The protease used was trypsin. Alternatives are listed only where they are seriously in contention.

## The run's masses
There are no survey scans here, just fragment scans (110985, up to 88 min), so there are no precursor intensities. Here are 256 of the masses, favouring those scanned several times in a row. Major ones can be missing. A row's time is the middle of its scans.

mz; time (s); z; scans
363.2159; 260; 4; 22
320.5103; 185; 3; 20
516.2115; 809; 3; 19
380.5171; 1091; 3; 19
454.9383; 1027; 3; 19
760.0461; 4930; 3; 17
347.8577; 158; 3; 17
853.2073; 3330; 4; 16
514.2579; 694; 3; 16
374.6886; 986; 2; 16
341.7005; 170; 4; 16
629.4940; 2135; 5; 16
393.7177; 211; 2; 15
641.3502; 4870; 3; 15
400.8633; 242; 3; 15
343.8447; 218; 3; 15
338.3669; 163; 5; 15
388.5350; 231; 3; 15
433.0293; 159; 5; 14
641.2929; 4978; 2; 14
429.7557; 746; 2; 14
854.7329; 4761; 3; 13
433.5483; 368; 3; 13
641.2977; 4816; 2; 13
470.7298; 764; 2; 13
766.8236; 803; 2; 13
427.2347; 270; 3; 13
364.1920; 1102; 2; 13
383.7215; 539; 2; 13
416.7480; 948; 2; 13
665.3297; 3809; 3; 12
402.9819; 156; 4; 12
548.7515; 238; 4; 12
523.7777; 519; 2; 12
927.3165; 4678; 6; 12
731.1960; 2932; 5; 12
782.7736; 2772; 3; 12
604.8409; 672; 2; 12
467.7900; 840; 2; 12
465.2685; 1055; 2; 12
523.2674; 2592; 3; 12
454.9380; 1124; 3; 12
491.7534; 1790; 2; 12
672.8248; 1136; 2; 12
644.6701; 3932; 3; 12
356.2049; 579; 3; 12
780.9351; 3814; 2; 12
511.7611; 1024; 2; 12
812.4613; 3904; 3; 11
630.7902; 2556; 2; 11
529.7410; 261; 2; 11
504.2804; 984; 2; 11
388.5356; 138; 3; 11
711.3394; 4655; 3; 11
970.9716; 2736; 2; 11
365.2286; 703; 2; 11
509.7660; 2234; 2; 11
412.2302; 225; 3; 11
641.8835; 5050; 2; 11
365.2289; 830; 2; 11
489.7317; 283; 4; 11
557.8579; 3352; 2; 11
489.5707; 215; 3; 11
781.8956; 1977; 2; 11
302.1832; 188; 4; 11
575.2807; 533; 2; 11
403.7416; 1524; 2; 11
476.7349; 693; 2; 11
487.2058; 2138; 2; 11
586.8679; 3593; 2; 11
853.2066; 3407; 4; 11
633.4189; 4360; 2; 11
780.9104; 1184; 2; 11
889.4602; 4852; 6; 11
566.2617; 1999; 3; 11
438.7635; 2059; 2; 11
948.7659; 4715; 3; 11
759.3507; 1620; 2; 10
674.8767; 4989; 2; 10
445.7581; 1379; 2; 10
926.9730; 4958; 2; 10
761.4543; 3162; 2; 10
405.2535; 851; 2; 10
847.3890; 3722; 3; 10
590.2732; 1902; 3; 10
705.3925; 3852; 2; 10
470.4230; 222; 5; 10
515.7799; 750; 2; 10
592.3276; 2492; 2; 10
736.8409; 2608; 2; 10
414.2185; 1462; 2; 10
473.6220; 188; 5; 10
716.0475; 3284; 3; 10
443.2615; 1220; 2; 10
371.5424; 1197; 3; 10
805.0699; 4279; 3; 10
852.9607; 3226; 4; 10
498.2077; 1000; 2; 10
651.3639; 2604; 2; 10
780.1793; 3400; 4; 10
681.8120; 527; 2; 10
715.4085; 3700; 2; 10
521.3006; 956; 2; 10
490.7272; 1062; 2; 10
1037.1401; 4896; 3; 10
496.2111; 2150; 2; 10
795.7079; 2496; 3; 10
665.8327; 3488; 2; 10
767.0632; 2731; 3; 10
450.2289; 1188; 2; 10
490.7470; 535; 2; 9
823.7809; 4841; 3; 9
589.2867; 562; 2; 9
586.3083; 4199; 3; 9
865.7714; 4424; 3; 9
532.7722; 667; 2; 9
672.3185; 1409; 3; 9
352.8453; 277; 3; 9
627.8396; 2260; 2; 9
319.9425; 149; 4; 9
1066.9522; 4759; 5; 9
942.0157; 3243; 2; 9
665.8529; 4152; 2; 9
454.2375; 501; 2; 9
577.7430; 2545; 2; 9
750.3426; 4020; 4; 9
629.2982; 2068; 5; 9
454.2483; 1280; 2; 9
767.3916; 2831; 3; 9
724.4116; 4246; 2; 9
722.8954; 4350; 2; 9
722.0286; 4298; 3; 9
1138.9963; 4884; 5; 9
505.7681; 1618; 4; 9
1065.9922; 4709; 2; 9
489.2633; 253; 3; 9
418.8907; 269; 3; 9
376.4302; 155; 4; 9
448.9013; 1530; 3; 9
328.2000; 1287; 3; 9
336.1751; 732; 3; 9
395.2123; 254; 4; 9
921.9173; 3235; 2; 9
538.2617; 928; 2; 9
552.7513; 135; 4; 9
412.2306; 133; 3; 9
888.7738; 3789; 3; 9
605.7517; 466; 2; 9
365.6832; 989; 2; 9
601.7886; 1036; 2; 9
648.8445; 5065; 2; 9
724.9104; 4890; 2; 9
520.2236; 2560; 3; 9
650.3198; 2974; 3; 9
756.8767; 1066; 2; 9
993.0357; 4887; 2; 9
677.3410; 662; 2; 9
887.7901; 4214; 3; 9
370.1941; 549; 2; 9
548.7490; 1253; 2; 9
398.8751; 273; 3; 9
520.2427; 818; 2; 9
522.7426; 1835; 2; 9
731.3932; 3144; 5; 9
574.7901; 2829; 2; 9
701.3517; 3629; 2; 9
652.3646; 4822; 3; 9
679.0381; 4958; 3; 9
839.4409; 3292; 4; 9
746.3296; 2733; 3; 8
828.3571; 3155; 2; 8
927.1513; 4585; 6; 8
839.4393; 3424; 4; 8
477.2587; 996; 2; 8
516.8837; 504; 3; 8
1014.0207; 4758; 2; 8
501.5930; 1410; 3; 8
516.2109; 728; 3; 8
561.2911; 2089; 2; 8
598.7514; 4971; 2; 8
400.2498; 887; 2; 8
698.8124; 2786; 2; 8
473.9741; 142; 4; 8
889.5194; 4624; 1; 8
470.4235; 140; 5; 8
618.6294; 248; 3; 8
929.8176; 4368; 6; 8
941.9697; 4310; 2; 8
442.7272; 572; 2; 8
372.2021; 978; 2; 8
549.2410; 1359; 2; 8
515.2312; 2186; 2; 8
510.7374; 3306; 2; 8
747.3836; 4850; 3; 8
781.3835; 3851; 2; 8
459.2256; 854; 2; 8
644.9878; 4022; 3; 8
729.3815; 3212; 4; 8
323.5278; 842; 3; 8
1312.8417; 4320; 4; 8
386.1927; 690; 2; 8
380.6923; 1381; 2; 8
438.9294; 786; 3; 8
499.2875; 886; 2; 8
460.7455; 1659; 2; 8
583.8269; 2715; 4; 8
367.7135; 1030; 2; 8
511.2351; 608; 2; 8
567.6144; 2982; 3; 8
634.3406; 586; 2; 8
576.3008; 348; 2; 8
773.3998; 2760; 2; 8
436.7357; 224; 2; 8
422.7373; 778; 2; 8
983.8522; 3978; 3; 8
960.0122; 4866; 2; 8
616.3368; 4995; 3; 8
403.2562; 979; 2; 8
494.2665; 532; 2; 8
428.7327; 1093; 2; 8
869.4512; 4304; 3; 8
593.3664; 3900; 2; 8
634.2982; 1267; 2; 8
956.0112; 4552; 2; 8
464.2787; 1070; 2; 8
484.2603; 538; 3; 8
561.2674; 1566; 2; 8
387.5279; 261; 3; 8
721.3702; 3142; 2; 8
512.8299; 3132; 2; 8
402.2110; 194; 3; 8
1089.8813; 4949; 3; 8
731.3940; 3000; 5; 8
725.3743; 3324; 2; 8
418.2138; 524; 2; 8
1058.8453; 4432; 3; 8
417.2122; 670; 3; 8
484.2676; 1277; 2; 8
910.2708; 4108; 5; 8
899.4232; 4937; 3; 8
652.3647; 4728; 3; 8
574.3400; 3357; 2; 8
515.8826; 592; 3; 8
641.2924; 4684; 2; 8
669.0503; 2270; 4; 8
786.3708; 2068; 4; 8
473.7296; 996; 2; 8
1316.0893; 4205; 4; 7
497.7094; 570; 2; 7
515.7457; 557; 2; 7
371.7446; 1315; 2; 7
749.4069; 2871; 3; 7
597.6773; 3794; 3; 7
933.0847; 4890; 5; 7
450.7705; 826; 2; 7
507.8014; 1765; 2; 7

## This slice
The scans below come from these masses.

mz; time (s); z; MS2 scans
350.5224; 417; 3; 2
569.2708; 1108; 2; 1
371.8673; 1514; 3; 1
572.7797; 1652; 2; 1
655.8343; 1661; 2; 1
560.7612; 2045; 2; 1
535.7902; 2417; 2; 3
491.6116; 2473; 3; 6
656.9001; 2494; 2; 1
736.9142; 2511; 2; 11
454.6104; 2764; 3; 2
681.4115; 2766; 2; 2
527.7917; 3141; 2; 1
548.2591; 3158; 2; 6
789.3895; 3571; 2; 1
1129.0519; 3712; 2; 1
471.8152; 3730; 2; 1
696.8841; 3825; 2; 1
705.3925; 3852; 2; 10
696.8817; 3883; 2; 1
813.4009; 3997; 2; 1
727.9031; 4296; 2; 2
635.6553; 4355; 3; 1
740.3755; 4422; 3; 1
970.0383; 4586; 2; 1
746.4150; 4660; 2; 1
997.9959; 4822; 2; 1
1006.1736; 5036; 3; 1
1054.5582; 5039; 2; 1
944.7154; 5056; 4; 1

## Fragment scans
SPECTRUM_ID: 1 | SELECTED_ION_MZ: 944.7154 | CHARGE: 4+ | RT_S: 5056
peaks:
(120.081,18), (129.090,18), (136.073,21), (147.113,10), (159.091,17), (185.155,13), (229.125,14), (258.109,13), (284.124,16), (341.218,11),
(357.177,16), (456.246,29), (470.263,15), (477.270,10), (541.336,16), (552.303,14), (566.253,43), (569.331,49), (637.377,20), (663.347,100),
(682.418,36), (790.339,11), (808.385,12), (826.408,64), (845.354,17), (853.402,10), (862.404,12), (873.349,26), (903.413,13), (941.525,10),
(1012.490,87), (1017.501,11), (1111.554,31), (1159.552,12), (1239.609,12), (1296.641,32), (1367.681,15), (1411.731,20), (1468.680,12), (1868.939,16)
Explained peaks: y1 +K (147.113); y6 (663.347); y7 +Y (826.408); y8 +W (1012.490); y9 +V (1111.554); y10 +Q (1239.609); y11 +G (1296.641); y12 +A (1367.681); b4 (456.246); b5 +L (569.331); b6 +I (682.418); b5-17 (552.303); a5 (541.336); internal-QE (258.109); internal-PAD (284.124); internal-NLI (341.218); internal-ENL (357.177); internal-ENLI (470.263); imm. F (120.081); imm. Y (136.073); imm. W (159.091)
Matches:
1. IVENLIPADPANPDSTEM(+15.99)LIQEAGQVWYPNSAFK at M+2 (45%)
2. IVENLIP(+15.99)ADPANPDSTEMLIQEAGQVWYPNSAFK at M+2 (15%)
3. IVENLIPADP(+15.99)ANPDSTEMLIQEAGQVWYPNSAFK at M+2 (15%)
4. IVENLIPADPANP(+15.99)DSTEMLIQEAGQVWYPNSAFK at M+2 (15%)

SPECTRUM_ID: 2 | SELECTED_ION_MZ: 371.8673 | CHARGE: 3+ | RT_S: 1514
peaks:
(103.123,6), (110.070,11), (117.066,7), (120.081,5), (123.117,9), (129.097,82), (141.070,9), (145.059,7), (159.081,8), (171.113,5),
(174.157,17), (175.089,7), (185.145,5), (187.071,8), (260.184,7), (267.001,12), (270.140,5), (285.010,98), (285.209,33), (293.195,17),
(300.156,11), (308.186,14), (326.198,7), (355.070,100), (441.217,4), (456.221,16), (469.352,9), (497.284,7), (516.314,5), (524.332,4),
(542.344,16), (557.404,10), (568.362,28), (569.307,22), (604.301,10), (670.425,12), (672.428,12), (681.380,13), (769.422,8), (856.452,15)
Explained peaks: y4 (456.221); y5 +L (569.307); y7 +SL (769.422); y8 +S (856.452); b2 +SG (145.059); a2 (117.066); imm. H (110.070)
Matches:
1. SGISSLLDGHK (90%)

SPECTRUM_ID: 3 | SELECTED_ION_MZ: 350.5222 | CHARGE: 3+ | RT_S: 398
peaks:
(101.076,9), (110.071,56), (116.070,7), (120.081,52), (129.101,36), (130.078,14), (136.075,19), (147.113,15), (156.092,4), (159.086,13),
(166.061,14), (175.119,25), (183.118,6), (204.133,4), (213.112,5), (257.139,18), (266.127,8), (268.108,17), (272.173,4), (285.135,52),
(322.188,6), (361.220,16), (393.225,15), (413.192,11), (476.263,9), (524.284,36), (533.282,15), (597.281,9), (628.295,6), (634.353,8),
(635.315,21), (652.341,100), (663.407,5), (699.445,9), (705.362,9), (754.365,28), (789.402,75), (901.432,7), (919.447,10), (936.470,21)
Explained peaks: y1 +R (175.119); y3 +SV (361.220); y4 +Y (524.284); y5 +Q (652.341); y6 +H (789.402); y7 +F (936.470); y5-17 (635.315); y7-17 (919.447); internal-FH-28 (257.139); internal-HQ (266.127); internal-FH (285.135); internal-FHQ (413.192); imm. H (110.071); imm. F (120.081); imm. Y (136.075)
Matches:
1. IFHQYSVR (99%)

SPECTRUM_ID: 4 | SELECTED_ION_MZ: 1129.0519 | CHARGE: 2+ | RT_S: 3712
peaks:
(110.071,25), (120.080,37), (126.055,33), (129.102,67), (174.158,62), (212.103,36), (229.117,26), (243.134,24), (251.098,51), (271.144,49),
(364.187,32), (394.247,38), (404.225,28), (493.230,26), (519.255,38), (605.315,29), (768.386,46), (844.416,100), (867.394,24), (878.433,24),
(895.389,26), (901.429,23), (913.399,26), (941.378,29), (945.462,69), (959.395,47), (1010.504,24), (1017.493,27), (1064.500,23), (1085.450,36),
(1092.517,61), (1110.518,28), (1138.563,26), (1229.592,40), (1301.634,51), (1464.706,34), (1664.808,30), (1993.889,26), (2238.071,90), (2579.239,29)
Explained peaks: y6 (605.315); y7 +Y (768.386); y9 +EI (1010.504); y10 +Q (1138.563); y11 +Y (1301.634); y12 +Y (1464.706); b2 +SY (251.098); b3 +L (364.187); b4 +E (493.230); y1-18 (129.102)
Matches:
1. SYLEVAQYYQEIYNSASVK at M+2 (99%)

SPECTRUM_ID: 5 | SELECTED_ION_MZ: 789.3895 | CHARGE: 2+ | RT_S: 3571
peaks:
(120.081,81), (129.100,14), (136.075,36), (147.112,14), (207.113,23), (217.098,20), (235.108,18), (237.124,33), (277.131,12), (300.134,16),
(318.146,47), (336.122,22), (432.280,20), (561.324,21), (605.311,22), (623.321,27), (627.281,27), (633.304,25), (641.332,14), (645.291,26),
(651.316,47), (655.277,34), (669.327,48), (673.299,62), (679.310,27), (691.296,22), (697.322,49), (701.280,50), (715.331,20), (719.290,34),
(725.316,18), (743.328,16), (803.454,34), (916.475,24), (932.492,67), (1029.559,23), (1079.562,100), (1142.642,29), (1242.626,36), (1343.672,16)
Explained peaks: y1 +K (147.112); y4 +TAI (432.280); y5 +E (561.324); y7 +EI (803.454); y8 +E (932.492); y9 +F (1079.562); y10 +Y (1242.626); y11 +T (1343.672); b2 +FS (235.108); b2-18 (217.098); b3-18 (318.146); a2 (207.113); imm. F (120.081); imm. Y (136.075)
Matches:
1. FSTYFEEIETAIK (99%)

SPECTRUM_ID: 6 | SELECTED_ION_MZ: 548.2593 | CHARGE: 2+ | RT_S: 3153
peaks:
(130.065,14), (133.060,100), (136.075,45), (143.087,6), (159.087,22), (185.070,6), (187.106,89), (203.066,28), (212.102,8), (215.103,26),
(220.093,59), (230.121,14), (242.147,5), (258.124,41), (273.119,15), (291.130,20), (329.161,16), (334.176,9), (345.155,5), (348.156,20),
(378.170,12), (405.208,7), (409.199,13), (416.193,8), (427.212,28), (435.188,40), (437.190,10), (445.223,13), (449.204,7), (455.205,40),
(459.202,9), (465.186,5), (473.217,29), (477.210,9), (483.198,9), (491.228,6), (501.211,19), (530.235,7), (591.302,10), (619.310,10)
Explained peaks: y1 +N (133.060); y2 +S (220.093); y3 +A (291.130); y4 +W (477.210); b2 +DV (215.103); b3 +Y (378.170); b4 +G (435.188); b6 +IA (619.310); y2-17 (203.066); y3-18 (273.119); y4-18 (459.202); y5-18 (530.235); a2 (187.106); internal-AW (258.124); internal-AWA (329.161); internal-YGI (334.176); internal-WAS (345.155); internal-AWAS (416.193); imm. Y (136.075)
Matches:
1. DVYGIAWASN (99%)

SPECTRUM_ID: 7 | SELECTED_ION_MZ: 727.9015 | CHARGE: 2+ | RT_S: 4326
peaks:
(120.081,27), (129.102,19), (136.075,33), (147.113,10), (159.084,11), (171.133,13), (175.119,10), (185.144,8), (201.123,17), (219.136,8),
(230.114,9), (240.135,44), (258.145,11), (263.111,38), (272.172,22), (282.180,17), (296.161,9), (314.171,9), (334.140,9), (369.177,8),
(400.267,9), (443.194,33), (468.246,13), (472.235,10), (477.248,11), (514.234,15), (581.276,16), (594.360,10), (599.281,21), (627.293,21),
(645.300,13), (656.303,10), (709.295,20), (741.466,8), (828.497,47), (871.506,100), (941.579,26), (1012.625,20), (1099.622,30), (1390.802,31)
Explained peaks: y1 +R (175.119); y2 +P (272.172); y3 +K (400.267); y6 +DIL (741.466); y7 +S (828.497); y8 +L (941.579); y9 +A (1012.625); b3 +(-17.03)-QIA (296.161); b4 +M(+15.99) (443.194); b5 +A (514.234)
Matches:
1. (-17.03)-QIAM(+15.99)ALSDILKPR (90%)

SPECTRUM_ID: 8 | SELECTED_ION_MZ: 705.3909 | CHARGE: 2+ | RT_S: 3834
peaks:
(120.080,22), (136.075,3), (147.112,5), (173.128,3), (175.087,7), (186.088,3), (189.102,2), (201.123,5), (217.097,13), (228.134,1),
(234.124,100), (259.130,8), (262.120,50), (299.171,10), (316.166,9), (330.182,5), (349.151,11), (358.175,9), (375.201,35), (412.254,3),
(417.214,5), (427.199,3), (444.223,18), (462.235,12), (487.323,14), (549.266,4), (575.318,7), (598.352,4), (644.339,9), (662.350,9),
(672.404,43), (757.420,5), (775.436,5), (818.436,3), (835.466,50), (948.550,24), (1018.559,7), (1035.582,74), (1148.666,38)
Explained peaks: y1 +K (147.112); y4 +LLN (487.323); y6 +GQ (672.404); y7 +Y (835.466); y8 +L (948.550); y9 +S (1035.582); y10 +L (1148.666); b2 +NF (262.120); b3 +L (375.201); b4 +S (462.235); b5 +L (575.318); y5-17 (598.352); y7-17 (818.436); y9-17 (1018.559); b3-17 (358.175); b4-18 (444.223); a2 (234.124); internal-LS-28 (173.128); internal-GQ (186.088); internal-LS (201.123); internal-LN (228.134); internal-GQL (299.171); internal-YGQ (349.151); internal-GQLL (412.254); imm. F (120.080); imm. Y (136.075)
Matches:
1. NFLSLYGQLLNK (99%)

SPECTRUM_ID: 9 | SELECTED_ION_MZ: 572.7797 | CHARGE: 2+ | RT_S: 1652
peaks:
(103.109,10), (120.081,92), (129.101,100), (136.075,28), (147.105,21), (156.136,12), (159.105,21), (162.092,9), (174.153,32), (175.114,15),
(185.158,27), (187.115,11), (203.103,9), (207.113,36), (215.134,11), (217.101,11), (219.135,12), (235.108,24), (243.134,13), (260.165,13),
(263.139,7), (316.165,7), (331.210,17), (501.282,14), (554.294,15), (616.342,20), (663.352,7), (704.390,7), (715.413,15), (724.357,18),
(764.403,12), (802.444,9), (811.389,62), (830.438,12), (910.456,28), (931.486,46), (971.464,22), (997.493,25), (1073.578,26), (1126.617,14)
Explained peaks: y6 (724.357); y7 +S (811.389); y8 +V (910.456); y9 +S (997.493); b2 +FS (235.108); b2-18 (217.101); b3-18 (316.165); a2 (207.113); imm. F (120.081); imm. Y (136.075)
Matches:
1. FSVSGDYQ(+0.98)LK (75%)

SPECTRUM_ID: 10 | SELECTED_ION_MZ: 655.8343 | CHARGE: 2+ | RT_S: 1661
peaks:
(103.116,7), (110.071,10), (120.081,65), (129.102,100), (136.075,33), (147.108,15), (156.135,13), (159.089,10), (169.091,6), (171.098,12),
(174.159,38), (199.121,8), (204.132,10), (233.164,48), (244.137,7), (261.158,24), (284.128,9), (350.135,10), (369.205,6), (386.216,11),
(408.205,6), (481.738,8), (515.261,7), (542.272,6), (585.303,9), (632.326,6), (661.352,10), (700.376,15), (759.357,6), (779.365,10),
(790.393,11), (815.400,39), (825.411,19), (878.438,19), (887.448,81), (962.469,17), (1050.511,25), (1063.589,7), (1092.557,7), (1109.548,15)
Explained peaks: y2 +GK (204.132); y6 (661.352); y7 +E (790.393); y8 +P (887.448); y9 +Y (1050.511); b2 +FI (261.158); b6 (779.365); y1-18 (129.102); a2 (233.164); imm. F (120.081); imm. Y (136.075)
Matches:
1. FIYPEEQSLGK (99%)

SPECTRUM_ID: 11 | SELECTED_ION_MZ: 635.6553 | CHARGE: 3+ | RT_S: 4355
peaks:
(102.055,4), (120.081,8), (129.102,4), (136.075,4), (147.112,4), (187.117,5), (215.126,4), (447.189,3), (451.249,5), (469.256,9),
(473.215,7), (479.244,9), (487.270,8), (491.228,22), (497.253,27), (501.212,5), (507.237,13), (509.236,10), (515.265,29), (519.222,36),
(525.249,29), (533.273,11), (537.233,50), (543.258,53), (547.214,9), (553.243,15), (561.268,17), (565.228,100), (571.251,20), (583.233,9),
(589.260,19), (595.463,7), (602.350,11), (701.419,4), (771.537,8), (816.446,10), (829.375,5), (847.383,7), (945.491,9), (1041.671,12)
Explained peaks: y1 +K (147.112); y5 (602.350); y6 +V (701.419); y7 +D (816.446); y8 +E (945.491); b8 (847.383); y1-18 (129.102); b8-18 (829.375); imm. E (102.055); imm. F (120.081)
Matches:
1. APSFDESLLEDVIDVQK (90%)

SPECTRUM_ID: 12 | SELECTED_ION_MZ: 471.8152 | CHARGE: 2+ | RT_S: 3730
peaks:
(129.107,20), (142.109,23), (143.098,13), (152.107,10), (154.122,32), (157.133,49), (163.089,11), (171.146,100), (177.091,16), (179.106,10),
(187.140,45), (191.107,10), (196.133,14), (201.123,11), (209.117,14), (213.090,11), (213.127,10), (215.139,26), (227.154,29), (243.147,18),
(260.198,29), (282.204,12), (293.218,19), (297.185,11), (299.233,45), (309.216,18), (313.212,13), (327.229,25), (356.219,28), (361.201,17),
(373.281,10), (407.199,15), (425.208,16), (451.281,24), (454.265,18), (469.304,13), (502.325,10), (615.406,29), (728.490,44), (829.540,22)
Explained peaks: y2 +LK (260.198); y3 +I (373.281); y4 +E (502.325); y5 +L (615.406); y6 +I (728.490); y7 +T (829.540); b2 +LT (215.139); a2 (187.140); internal-ILE (356.219); internal-ILEI (469.304)
Matches:
1. LTILEILK (35%)
2. ITILELLK (30%)
3. LTLIELLK (30%)

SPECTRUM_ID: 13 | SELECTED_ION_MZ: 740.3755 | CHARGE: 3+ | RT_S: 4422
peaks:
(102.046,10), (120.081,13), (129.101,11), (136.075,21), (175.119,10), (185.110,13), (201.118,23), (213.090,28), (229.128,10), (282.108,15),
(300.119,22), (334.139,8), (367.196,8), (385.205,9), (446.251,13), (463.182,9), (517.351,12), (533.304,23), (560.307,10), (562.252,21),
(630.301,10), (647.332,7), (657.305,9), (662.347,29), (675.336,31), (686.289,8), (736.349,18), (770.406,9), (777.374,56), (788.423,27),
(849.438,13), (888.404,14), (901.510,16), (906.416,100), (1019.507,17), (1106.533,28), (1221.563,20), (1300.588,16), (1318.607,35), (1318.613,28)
Explained peaks: y1 +R (175.119); y5 (533.304); y6 +E (662.347); y7 +D (777.374); y8 +E (906.416); y9 +I (1019.507); y10 +S (1106.533); y11 +D (1221.563); y12 +P (1318.613); b4 (463.182); b5 +V (562.252); b6 +I (675.336); b7 +L (788.423); b8 +L (901.510); y8-18 (888.404); b7-18 (770.406); internal-PDS-18 (282.108); internal-PDS (300.119)
Matches:
1. DLSM(+15.99)VILLPDSIEDESTGLR (99%)

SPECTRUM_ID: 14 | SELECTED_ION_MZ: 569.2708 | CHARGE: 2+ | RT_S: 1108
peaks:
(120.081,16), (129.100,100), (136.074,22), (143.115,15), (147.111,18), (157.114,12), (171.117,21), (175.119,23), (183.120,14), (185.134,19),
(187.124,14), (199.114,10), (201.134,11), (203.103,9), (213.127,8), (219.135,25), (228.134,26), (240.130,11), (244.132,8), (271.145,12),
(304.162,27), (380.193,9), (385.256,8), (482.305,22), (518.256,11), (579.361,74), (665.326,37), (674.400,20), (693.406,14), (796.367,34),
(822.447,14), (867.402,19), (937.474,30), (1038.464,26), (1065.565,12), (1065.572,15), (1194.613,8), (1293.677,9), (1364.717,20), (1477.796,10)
Explained peaks: y1 +R (175.119); y2 +E (304.162); y4 +VD (518.256); y5 +F (665.326); y6 +M (796.367); y7 +A (867.402); y9 +GN (1038.464); a2 (129.100); imm. F (120.081)
Matches:
1. VGNAMFVDER (99%)

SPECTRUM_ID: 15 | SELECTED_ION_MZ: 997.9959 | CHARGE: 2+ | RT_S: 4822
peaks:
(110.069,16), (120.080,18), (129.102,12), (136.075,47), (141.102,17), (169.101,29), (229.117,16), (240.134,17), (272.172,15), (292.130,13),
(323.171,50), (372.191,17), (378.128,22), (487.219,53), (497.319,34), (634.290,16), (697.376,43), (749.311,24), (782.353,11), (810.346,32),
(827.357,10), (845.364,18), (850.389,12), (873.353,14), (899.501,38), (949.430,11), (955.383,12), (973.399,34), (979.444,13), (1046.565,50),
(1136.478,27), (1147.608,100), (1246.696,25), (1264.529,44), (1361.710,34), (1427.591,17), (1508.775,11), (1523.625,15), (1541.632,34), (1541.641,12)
Explained peaks: y2 +PR (272.172); y4 +PK (497.319); y8 (899.501); y9 +F (1046.565); y10 +T (1147.608); y11 +V (1246.696); y12 +D (1361.710); y13 +F (1508.775); b3 +(-17.03)-QFL (372.191); b4 +D (487.219); b5 +F (634.290); b6 +D (749.311); b8 +VT (949.430); internal-LD (229.117); internal-DFD (378.128); imm. F (120.080)
Matches:
1. (-17.03)-QFLDFDVTFSDSLPKPR (99%)

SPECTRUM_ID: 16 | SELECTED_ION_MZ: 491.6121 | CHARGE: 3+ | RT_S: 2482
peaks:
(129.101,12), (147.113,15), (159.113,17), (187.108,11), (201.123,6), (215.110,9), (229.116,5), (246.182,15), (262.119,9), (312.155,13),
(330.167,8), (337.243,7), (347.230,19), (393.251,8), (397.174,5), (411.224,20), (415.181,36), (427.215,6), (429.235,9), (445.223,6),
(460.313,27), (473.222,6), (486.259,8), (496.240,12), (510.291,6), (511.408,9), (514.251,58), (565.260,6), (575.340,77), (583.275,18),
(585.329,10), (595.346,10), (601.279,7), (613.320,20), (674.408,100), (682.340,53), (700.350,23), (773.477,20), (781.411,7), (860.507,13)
Explained peaks: y1 +K (147.113); y2 +V (246.182); y3 +T (347.230); y4 +L (460.313); y5 +D (575.340); y6 +V (674.408); y7 +V (773.477); y8 +S (860.507); b5 (514.251); b6 +V (613.320); b7 +S (700.350); y1-18 (129.101); b5-18 (496.240); b7-18 (682.340); b8-18 (781.411); a5 (486.259); a6 (585.329); internal-VS-28 (159.113); internal-VS (187.108); internal-TV (201.123); internal-DL (229.116); internal-DLT-18 (312.155); internal-DLT (330.167); internal-PTTD (415.181); internal-VDLT (429.235); internal-PTTDVS (601.279)
Matches:
1. VPTTDVSVVDLTVK (98%)

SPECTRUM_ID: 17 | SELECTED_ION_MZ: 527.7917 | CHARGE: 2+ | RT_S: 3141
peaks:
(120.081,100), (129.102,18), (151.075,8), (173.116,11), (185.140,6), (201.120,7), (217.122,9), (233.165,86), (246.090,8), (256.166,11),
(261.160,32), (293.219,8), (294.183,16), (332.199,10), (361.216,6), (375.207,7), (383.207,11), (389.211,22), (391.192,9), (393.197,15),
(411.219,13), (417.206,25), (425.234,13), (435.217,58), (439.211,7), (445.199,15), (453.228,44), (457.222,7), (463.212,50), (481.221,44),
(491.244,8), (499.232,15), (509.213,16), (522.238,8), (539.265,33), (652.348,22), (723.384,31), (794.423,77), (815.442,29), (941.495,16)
Explained peaks: y2 +FK (294.183); y4 +MN (539.265); y5 +I (652.348); y6 +A (723.384); y7 +A (794.423); y8 +F (941.495); b2 +LF (261.160); b3 +A (332.199); y1-18 (129.102); y3-17 (391.192); y4-17 (522.238); a2 (233.165); internal-MN (246.090); internal-AAI (256.166); imm. F (120.081)
Matches:
1. LFAAIMNFK (99%)

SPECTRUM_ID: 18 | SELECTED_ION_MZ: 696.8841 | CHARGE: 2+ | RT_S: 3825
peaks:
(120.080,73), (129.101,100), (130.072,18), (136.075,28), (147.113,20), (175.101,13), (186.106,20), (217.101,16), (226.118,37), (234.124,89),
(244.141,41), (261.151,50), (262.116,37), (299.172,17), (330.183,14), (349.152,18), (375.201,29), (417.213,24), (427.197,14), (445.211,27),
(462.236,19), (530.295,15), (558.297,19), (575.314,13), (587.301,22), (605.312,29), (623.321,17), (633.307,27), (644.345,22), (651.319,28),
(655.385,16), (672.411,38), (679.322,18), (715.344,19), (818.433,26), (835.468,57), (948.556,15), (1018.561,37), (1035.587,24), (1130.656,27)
Explained peaks: none made
Matches: none found

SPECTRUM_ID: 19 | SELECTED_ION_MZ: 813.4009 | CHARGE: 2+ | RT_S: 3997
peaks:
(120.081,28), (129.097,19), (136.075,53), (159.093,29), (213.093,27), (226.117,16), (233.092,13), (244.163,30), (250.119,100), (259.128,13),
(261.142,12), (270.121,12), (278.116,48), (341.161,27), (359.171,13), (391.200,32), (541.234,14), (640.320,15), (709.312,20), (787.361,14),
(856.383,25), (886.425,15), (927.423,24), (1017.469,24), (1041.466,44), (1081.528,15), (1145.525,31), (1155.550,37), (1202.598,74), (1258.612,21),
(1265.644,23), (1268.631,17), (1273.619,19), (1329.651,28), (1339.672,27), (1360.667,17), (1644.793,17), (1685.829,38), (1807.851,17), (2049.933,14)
Explained peaks: y6 (709.312); y7 +F (856.383); y8 +A (927.423); y9 +N (1041.466); b3 +WTA (359.171); b2-18 (270.121); b3-18 (341.161); imm. F (120.081); imm. W (159.093)
Matches:
1. WTALLNAFGDFENK (90%)
Probable co-eluting peptide: NYINQYSEVAIQMVM(+15.99)HMQPK [z=3] - b2 (278.116); b3 (391.200); y5 (640.320); y6 (787.361); y7 (886.425); y8 (1017.469); y9 (1145.525); y10 (1258.612); y11 (1329.651); y14 (1644.793); y15 (1807.851)

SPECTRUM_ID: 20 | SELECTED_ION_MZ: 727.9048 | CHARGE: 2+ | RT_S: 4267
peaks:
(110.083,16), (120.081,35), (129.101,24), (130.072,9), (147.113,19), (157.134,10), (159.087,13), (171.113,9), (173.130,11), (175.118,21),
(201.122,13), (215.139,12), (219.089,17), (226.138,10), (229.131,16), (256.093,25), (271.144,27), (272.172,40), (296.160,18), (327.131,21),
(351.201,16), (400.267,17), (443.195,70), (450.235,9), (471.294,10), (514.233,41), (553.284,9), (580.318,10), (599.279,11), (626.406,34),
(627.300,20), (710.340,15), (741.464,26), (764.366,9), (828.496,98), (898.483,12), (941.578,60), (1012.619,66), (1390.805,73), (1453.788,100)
The same precursor as scan 7. The peaks in common include that scan's b5, y1, y2, y3, y6, y7, y8 and y9.
Explained peaks: y1 +R (175.118); y2 +P (272.172); y3 +K (400.267); y6 +DIL (741.464); y7 +S (828.496); y8 +L (941.578); y8(2+) (471.294); y9 +A (1012.619); b3 +(-17.03)-QIA (296.160); b4 +M(+15.99) (443.195); b5 +A (514.233); b5-64 (450.235); internal-LS-28 (173.130); internal-LS (201.122)
Matches:
1. (-17.03)-QIAM(+15.99)ALSDILKPR (99%)

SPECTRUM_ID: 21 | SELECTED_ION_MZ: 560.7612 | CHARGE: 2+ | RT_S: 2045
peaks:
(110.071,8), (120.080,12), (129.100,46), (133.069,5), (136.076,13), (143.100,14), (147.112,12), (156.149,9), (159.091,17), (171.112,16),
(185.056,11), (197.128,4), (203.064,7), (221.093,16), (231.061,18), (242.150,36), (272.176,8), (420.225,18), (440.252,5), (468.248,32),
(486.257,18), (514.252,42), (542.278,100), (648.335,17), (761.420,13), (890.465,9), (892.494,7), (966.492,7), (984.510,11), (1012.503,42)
Explained peaks: y1 +K (147.112); y3 +SW (420.225); y5 +DI (648.335); y6 +L (761.420); y7 +E (890.465); b2 +DD (231.061); a2 (203.064); imm. W (159.091)
Matches:
1. DDELDISWK (70%)
2. DDELEVSWK (20%)

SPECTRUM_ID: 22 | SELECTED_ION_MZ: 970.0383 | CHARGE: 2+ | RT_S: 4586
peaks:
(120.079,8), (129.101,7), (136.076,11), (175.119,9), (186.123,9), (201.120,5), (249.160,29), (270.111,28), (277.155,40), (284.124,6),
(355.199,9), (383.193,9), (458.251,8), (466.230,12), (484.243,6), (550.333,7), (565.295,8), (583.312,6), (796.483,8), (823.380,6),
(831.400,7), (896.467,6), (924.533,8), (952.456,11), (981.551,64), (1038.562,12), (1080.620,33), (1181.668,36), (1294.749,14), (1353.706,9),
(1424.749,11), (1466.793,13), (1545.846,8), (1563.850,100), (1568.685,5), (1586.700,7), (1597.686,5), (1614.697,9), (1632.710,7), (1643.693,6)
Explained peaks: y1 +R (175.119); y4 +YVI (550.333); y7 +QFV (924.533); y8 +G (981.551); y9 +V (1080.620); y10 +T (1181.668); y11 +L (1294.749); y13 +GD (1466.793); y14 +P (1563.850); b2 +YL (277.155); y14-18 (1545.846); a2 (249.160); internal-PGDL (383.193); internal-PGDLT (484.243); internal-PGDLTV (583.312); imm. F (120.079); imm. Y (136.076)
Matches:
1. YLVPGDLTVGQFVYVIR (99%)

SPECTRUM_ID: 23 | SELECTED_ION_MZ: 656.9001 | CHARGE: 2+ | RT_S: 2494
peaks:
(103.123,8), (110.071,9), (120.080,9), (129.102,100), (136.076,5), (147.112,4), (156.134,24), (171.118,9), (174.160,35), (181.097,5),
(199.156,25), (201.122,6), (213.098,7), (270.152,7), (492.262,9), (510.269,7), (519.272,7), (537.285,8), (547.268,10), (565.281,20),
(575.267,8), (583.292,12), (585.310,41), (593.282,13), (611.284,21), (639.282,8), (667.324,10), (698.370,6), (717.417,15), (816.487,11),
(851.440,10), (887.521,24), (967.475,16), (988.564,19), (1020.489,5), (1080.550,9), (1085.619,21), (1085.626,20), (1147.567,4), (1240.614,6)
Explained peaks: y1 +K (147.112); y6 (717.417); y7 +V (816.487); y8 +A (887.521); y9 +T (988.564); y10 +P (1085.619); y1-18 (129.102)
Matches:
1. IIPTAVSLELQK at M+1 (99%)

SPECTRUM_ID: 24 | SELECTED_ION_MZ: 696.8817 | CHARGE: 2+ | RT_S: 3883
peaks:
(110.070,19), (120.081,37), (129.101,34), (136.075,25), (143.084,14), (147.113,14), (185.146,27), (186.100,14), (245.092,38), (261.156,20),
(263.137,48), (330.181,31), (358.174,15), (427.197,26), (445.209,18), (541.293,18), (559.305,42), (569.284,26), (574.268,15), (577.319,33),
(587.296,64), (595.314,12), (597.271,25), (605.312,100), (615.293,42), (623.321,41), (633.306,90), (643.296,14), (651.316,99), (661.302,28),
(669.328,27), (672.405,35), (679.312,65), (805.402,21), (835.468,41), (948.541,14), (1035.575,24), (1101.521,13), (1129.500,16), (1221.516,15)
Relative to scan 8, the neutral mass is about 17.02 Da lighter. Shared peaks include that scan's y1, y6, y7, y8 and y9. Moved by the same mass: that scan's b3 to 358.174, b4 to 445.209.
Explained peaks: y1 +K (147.113); y2 +N (261.156); y6 (672.405); y7 +Y (835.468); y8 +L (948.541); y9 +S (1035.575); b2 +N(-17.03)F (245.092); b3 +L (358.174); b4 +S (445.209); y1-18 (129.101); b4-18 (427.197); a3 (330.181); imm. F (120.081); imm. Y (136.075)
Matches:
1. N(-17.03)FLSLYGQLLNK (75%)

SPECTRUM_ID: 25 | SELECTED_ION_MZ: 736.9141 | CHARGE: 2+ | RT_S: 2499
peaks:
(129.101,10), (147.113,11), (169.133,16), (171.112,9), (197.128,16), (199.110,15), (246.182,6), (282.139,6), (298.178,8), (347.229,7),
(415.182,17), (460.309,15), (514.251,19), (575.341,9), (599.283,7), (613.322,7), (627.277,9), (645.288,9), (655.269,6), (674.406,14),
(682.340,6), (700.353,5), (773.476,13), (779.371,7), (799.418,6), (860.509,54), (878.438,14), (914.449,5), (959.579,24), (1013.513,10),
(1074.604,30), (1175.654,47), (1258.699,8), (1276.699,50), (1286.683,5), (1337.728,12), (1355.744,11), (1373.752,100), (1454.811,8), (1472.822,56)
The same neutral mass as scan 16, at another charge and at about the same time. Recurring here: scan 16's y1, y2, y3, y4, y5, y6, y7 and y8.
Explained peaks: y1 +K (147.113); y2 +V (246.182); y3 +T (347.229); y4 +L (460.309); y5 +D (575.341); y6 +V (674.406); y7 +V (773.476); y8 +S (860.509); y9 +V (959.579); y10 +D (1074.604); y11 +T (1175.654); y12 +T (1276.699); y13 +P (1373.752); b2 +VP (197.128); b3 +T (298.178); b5 +TD (514.251); b6 +V (613.322); b7 +S (700.353); b8 +V (799.418); b10 +VD (1013.513); y1-18 (129.101); y12-18 (1258.699); y13-18 (1355.744); b7-18 (682.340); a2 (169.133); prec (1472.822); internal-PT-28 (171.112); internal-PT (199.110); internal-PTTD (415.182)
Matches:
1. VPTTDVSVVDLTVK (99%)

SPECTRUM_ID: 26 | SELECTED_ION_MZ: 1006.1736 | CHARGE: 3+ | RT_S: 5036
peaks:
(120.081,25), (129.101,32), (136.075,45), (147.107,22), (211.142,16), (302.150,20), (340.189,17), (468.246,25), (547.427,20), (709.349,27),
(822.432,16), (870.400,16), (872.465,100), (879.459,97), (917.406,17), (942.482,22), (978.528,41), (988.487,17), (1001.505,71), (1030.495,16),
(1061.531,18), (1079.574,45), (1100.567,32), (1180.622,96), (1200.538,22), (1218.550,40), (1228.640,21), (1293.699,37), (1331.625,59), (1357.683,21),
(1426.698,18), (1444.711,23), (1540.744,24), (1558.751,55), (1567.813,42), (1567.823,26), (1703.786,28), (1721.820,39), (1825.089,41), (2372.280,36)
Explained peaks: y7 (872.465); y8 +E (1001.505); y9 +V (1100.567); y10 +Q (1228.640); y11 +E (1357.683); y13 +PL (1567.813); internal-PLE (340.189); internal-PLEQ (468.246); imm. Y (136.075)
Matches:
1. GLLELDYEESDAIPLEQVEPWTEIAR at M+1 (60%)

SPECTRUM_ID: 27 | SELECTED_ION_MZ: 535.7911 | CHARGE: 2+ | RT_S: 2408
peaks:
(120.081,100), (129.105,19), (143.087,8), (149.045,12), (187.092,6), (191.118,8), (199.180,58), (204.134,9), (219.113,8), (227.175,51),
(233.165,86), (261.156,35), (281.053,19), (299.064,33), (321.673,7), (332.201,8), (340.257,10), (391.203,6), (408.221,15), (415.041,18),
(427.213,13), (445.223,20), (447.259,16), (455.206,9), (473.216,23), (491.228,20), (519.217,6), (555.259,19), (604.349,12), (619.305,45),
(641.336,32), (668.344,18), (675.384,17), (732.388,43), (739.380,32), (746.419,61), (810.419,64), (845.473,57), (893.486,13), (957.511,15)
Relative to scan 17, the neutral mass is about 16.00 Da heavier. The peaks in common include scan 17's b2 and b3. Moved by the same mass: scan 17's y4 to 555.259, y5 to 668.344, y6 to 739.380, y7 to 810.419.
Explained peaks: y3 +NFK (408.221); y4 +M(+15.99) (555.259); y5 +I (668.344); y6 +A (739.380); y7 +A (810.419); b2 +LF (261.156); b3 +A (332.201); y3-17 (391.203); y5-64 (604.349); y6-64 (675.384); y7-64 (746.419); y8-64 (893.486); a2 (233.165); imm. F (120.081)
Matches:
1. LFAAIM(+15.99)NFK (99%)

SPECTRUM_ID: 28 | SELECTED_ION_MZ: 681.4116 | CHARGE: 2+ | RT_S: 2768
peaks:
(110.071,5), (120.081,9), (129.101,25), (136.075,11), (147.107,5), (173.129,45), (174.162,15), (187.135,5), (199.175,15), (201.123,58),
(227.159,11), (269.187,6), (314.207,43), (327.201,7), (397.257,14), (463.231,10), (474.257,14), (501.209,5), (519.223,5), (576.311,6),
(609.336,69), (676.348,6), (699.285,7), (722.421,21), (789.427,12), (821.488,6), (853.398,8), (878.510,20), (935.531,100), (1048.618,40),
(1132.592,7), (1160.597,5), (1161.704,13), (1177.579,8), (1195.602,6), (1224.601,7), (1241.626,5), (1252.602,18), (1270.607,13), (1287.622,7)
Explained peaks: y3 +HLK (397.257); y5 +PD (609.336); y6 +I (722.421); y7 +V (821.488); y8 +G (878.510); y9 +G (935.531); y10 +L (1048.618); y11 +L (1161.704); b2 +SI (201.123); b3 +L (314.207); y1-18 (129.101); a2 (173.129); internal-LGGV (327.201); internal-IPDH (463.231); imm. H (110.071)
Matches:
1. SILLGGVIPDHLK (99%)

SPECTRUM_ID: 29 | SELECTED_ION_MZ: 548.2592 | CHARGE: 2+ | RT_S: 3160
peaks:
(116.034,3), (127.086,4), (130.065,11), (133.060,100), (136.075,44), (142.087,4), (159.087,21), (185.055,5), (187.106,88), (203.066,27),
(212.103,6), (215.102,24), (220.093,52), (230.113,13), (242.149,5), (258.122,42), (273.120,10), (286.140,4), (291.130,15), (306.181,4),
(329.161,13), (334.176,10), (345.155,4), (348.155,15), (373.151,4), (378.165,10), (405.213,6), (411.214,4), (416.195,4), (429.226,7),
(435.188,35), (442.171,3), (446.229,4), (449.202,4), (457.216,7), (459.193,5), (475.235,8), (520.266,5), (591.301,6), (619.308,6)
The same precursor as scan 6 and at about the same time. Shared peaks include that scan's b2, b3, b4, b6, y1, y2 and y3.
Explained peaks: y1 +N (133.060); y2 +S (220.093); y3 +A (291.130); b2 +DV (215.102); b3 +Y (378.165); b4 +G (435.188); b6 +IA (619.308); y1-17 (116.034); y2-17 (203.066); y3-18 (273.120); y4-18 (459.193); a2 (187.106); internal-GIA (242.149); internal-AW (258.122); internal-AWA (329.161); internal-YGI (334.176); internal-WAS (345.155); internal-YGIA (405.213); internal-AWAS (416.195); imm. Y (136.075)
Matches:
1. DVYGIAWASN (99%)

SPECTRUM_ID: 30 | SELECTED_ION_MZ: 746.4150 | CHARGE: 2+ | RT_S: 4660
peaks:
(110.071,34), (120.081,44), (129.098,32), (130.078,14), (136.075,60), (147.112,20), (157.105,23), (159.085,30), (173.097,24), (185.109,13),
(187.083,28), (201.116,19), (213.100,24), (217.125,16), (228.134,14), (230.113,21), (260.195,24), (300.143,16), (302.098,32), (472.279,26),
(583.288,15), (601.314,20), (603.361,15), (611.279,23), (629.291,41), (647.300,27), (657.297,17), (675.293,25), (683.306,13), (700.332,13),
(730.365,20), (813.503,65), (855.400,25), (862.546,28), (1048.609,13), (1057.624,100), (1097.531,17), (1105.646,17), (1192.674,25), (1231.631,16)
Explained peaks: y1 +K (147.112); y2 +I (260.195); y8 (862.546); y9 +W (1048.609); y10 +G (1105.646); y11 +S (1192.674); imm. Y (136.075)
Matches:
1. DALSGWGAVVYIIK (90%)

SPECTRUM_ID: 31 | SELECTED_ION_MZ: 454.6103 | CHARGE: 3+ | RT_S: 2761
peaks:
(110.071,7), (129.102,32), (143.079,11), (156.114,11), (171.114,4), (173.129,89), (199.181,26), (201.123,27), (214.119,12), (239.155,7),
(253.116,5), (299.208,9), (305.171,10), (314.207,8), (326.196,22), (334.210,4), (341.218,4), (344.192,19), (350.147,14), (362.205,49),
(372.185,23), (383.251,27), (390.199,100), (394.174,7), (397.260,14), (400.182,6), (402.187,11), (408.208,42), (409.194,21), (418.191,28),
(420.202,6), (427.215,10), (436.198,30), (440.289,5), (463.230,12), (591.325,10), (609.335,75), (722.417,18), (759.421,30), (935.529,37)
Same neutral mass as scan 28, at another charge and at about the same time. The peaks in common include scan 28's b2, b3, y3, y5, y6 and y9.
Explained peaks: y3 +HLK (397.260); y5 +PD (609.335); y5(2+) (305.171); y6 +I (722.417); y9 +GGV (935.529); b2 +SI (201.123); b3 +L (314.207); y1-18 (129.102); y5-18 (591.325); a2 (173.129); internal-GGV (214.119); internal-LLGG (341.218); internal-PDH (350.147); internal-IPDH (463.230); imm. H (110.071)
Matches:
1. SILLGGVIPDHLK (99%)

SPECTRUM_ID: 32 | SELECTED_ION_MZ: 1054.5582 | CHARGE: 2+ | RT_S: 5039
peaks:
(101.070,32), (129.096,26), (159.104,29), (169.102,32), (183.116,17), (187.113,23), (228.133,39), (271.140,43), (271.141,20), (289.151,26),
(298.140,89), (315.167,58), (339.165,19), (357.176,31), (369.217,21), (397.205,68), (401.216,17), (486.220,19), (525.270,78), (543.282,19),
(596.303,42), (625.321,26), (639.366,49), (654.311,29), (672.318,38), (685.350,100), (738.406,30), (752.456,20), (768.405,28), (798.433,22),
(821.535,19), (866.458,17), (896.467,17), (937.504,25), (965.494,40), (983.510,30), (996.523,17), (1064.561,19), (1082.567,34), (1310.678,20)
Explained peaks: y3 +QAA (289.151); y7 (685.350); y8 +L (798.433); b3 +SVQ (315.167); b5 +LD (543.282); b6 +E (672.318); b9 +PTL (983.510); b10 +V (1082.567); b12 +LD (1310.678); y3-18 (271.140); b3-17 (298.140); b5-18 (525.270); b6-18 (654.311); b9-18 (965.494); b10-18 (1064.561); internal-VQ (228.133); internal-QLD (357.176); internal-DLPA (397.205); internal-QLDE (486.220); internal-PAEVQA (596.303); internal-PTLVLD (639.366); imm. Q (101.070)
Matches:
1. SVQLDEPTLVLDLPAEVQAA (90%)

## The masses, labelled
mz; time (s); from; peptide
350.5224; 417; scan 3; IFHQYSVR
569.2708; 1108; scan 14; VGNAMFVDER
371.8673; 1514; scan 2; SGISSLLDGHK
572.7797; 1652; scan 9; FSVSGDYQ(+0.98)LK (uncertain)
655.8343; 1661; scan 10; FIYPEEQSLGK
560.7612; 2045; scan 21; DDELDISWK (uncertain)
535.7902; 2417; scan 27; LFAAIM(+15.99)NFK
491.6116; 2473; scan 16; VPTTDVSVVDLTVK
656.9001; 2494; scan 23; IIPTAVSLELQK at M+1
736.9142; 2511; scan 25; VPTTDVSVVDLTVK
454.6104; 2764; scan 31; SILLGGVIPDHLK
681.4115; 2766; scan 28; SILLGGVIPDHLK
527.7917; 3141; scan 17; LFAAIMNFK
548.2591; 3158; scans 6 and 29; DVYGIAWASN
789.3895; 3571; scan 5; FSTYFEEIETAIK
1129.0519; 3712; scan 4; SYLEVAQYYQEIYNSASVK at M+2
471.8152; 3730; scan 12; LTILEILK (I or L uncertain)
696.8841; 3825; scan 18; not assigned
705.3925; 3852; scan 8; NFLSLYGQLLNK
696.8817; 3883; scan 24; N(-17.03)FLSLYGQLLNK (uncertain)
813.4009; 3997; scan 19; WTALLNAFGDFENK
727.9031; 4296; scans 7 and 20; (-17.03)-QIAM(+15.99)ALSDILKPR
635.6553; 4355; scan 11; APSFDESLLEDVIDVQK
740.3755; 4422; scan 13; DLSM(+15.99)VILLPDSIEDESTGLR
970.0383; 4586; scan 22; YLVPGDLTVGQFVYVIR
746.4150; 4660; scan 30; DALSGWGAVVYIIK
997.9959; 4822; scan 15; (-17.03)-QFLDFDVTFSDSLPKPR
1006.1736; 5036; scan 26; GLLELDYEESDAIPLEQVEPWTEIAR at M+1 (uncertain)
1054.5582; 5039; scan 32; SVQLDEPTLVLDLPAEVQAA
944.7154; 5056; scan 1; IVENLIPADPANPDSTEM(+15.99)LIQEAGQVWYPNSAFK at M+2 (site uncertain)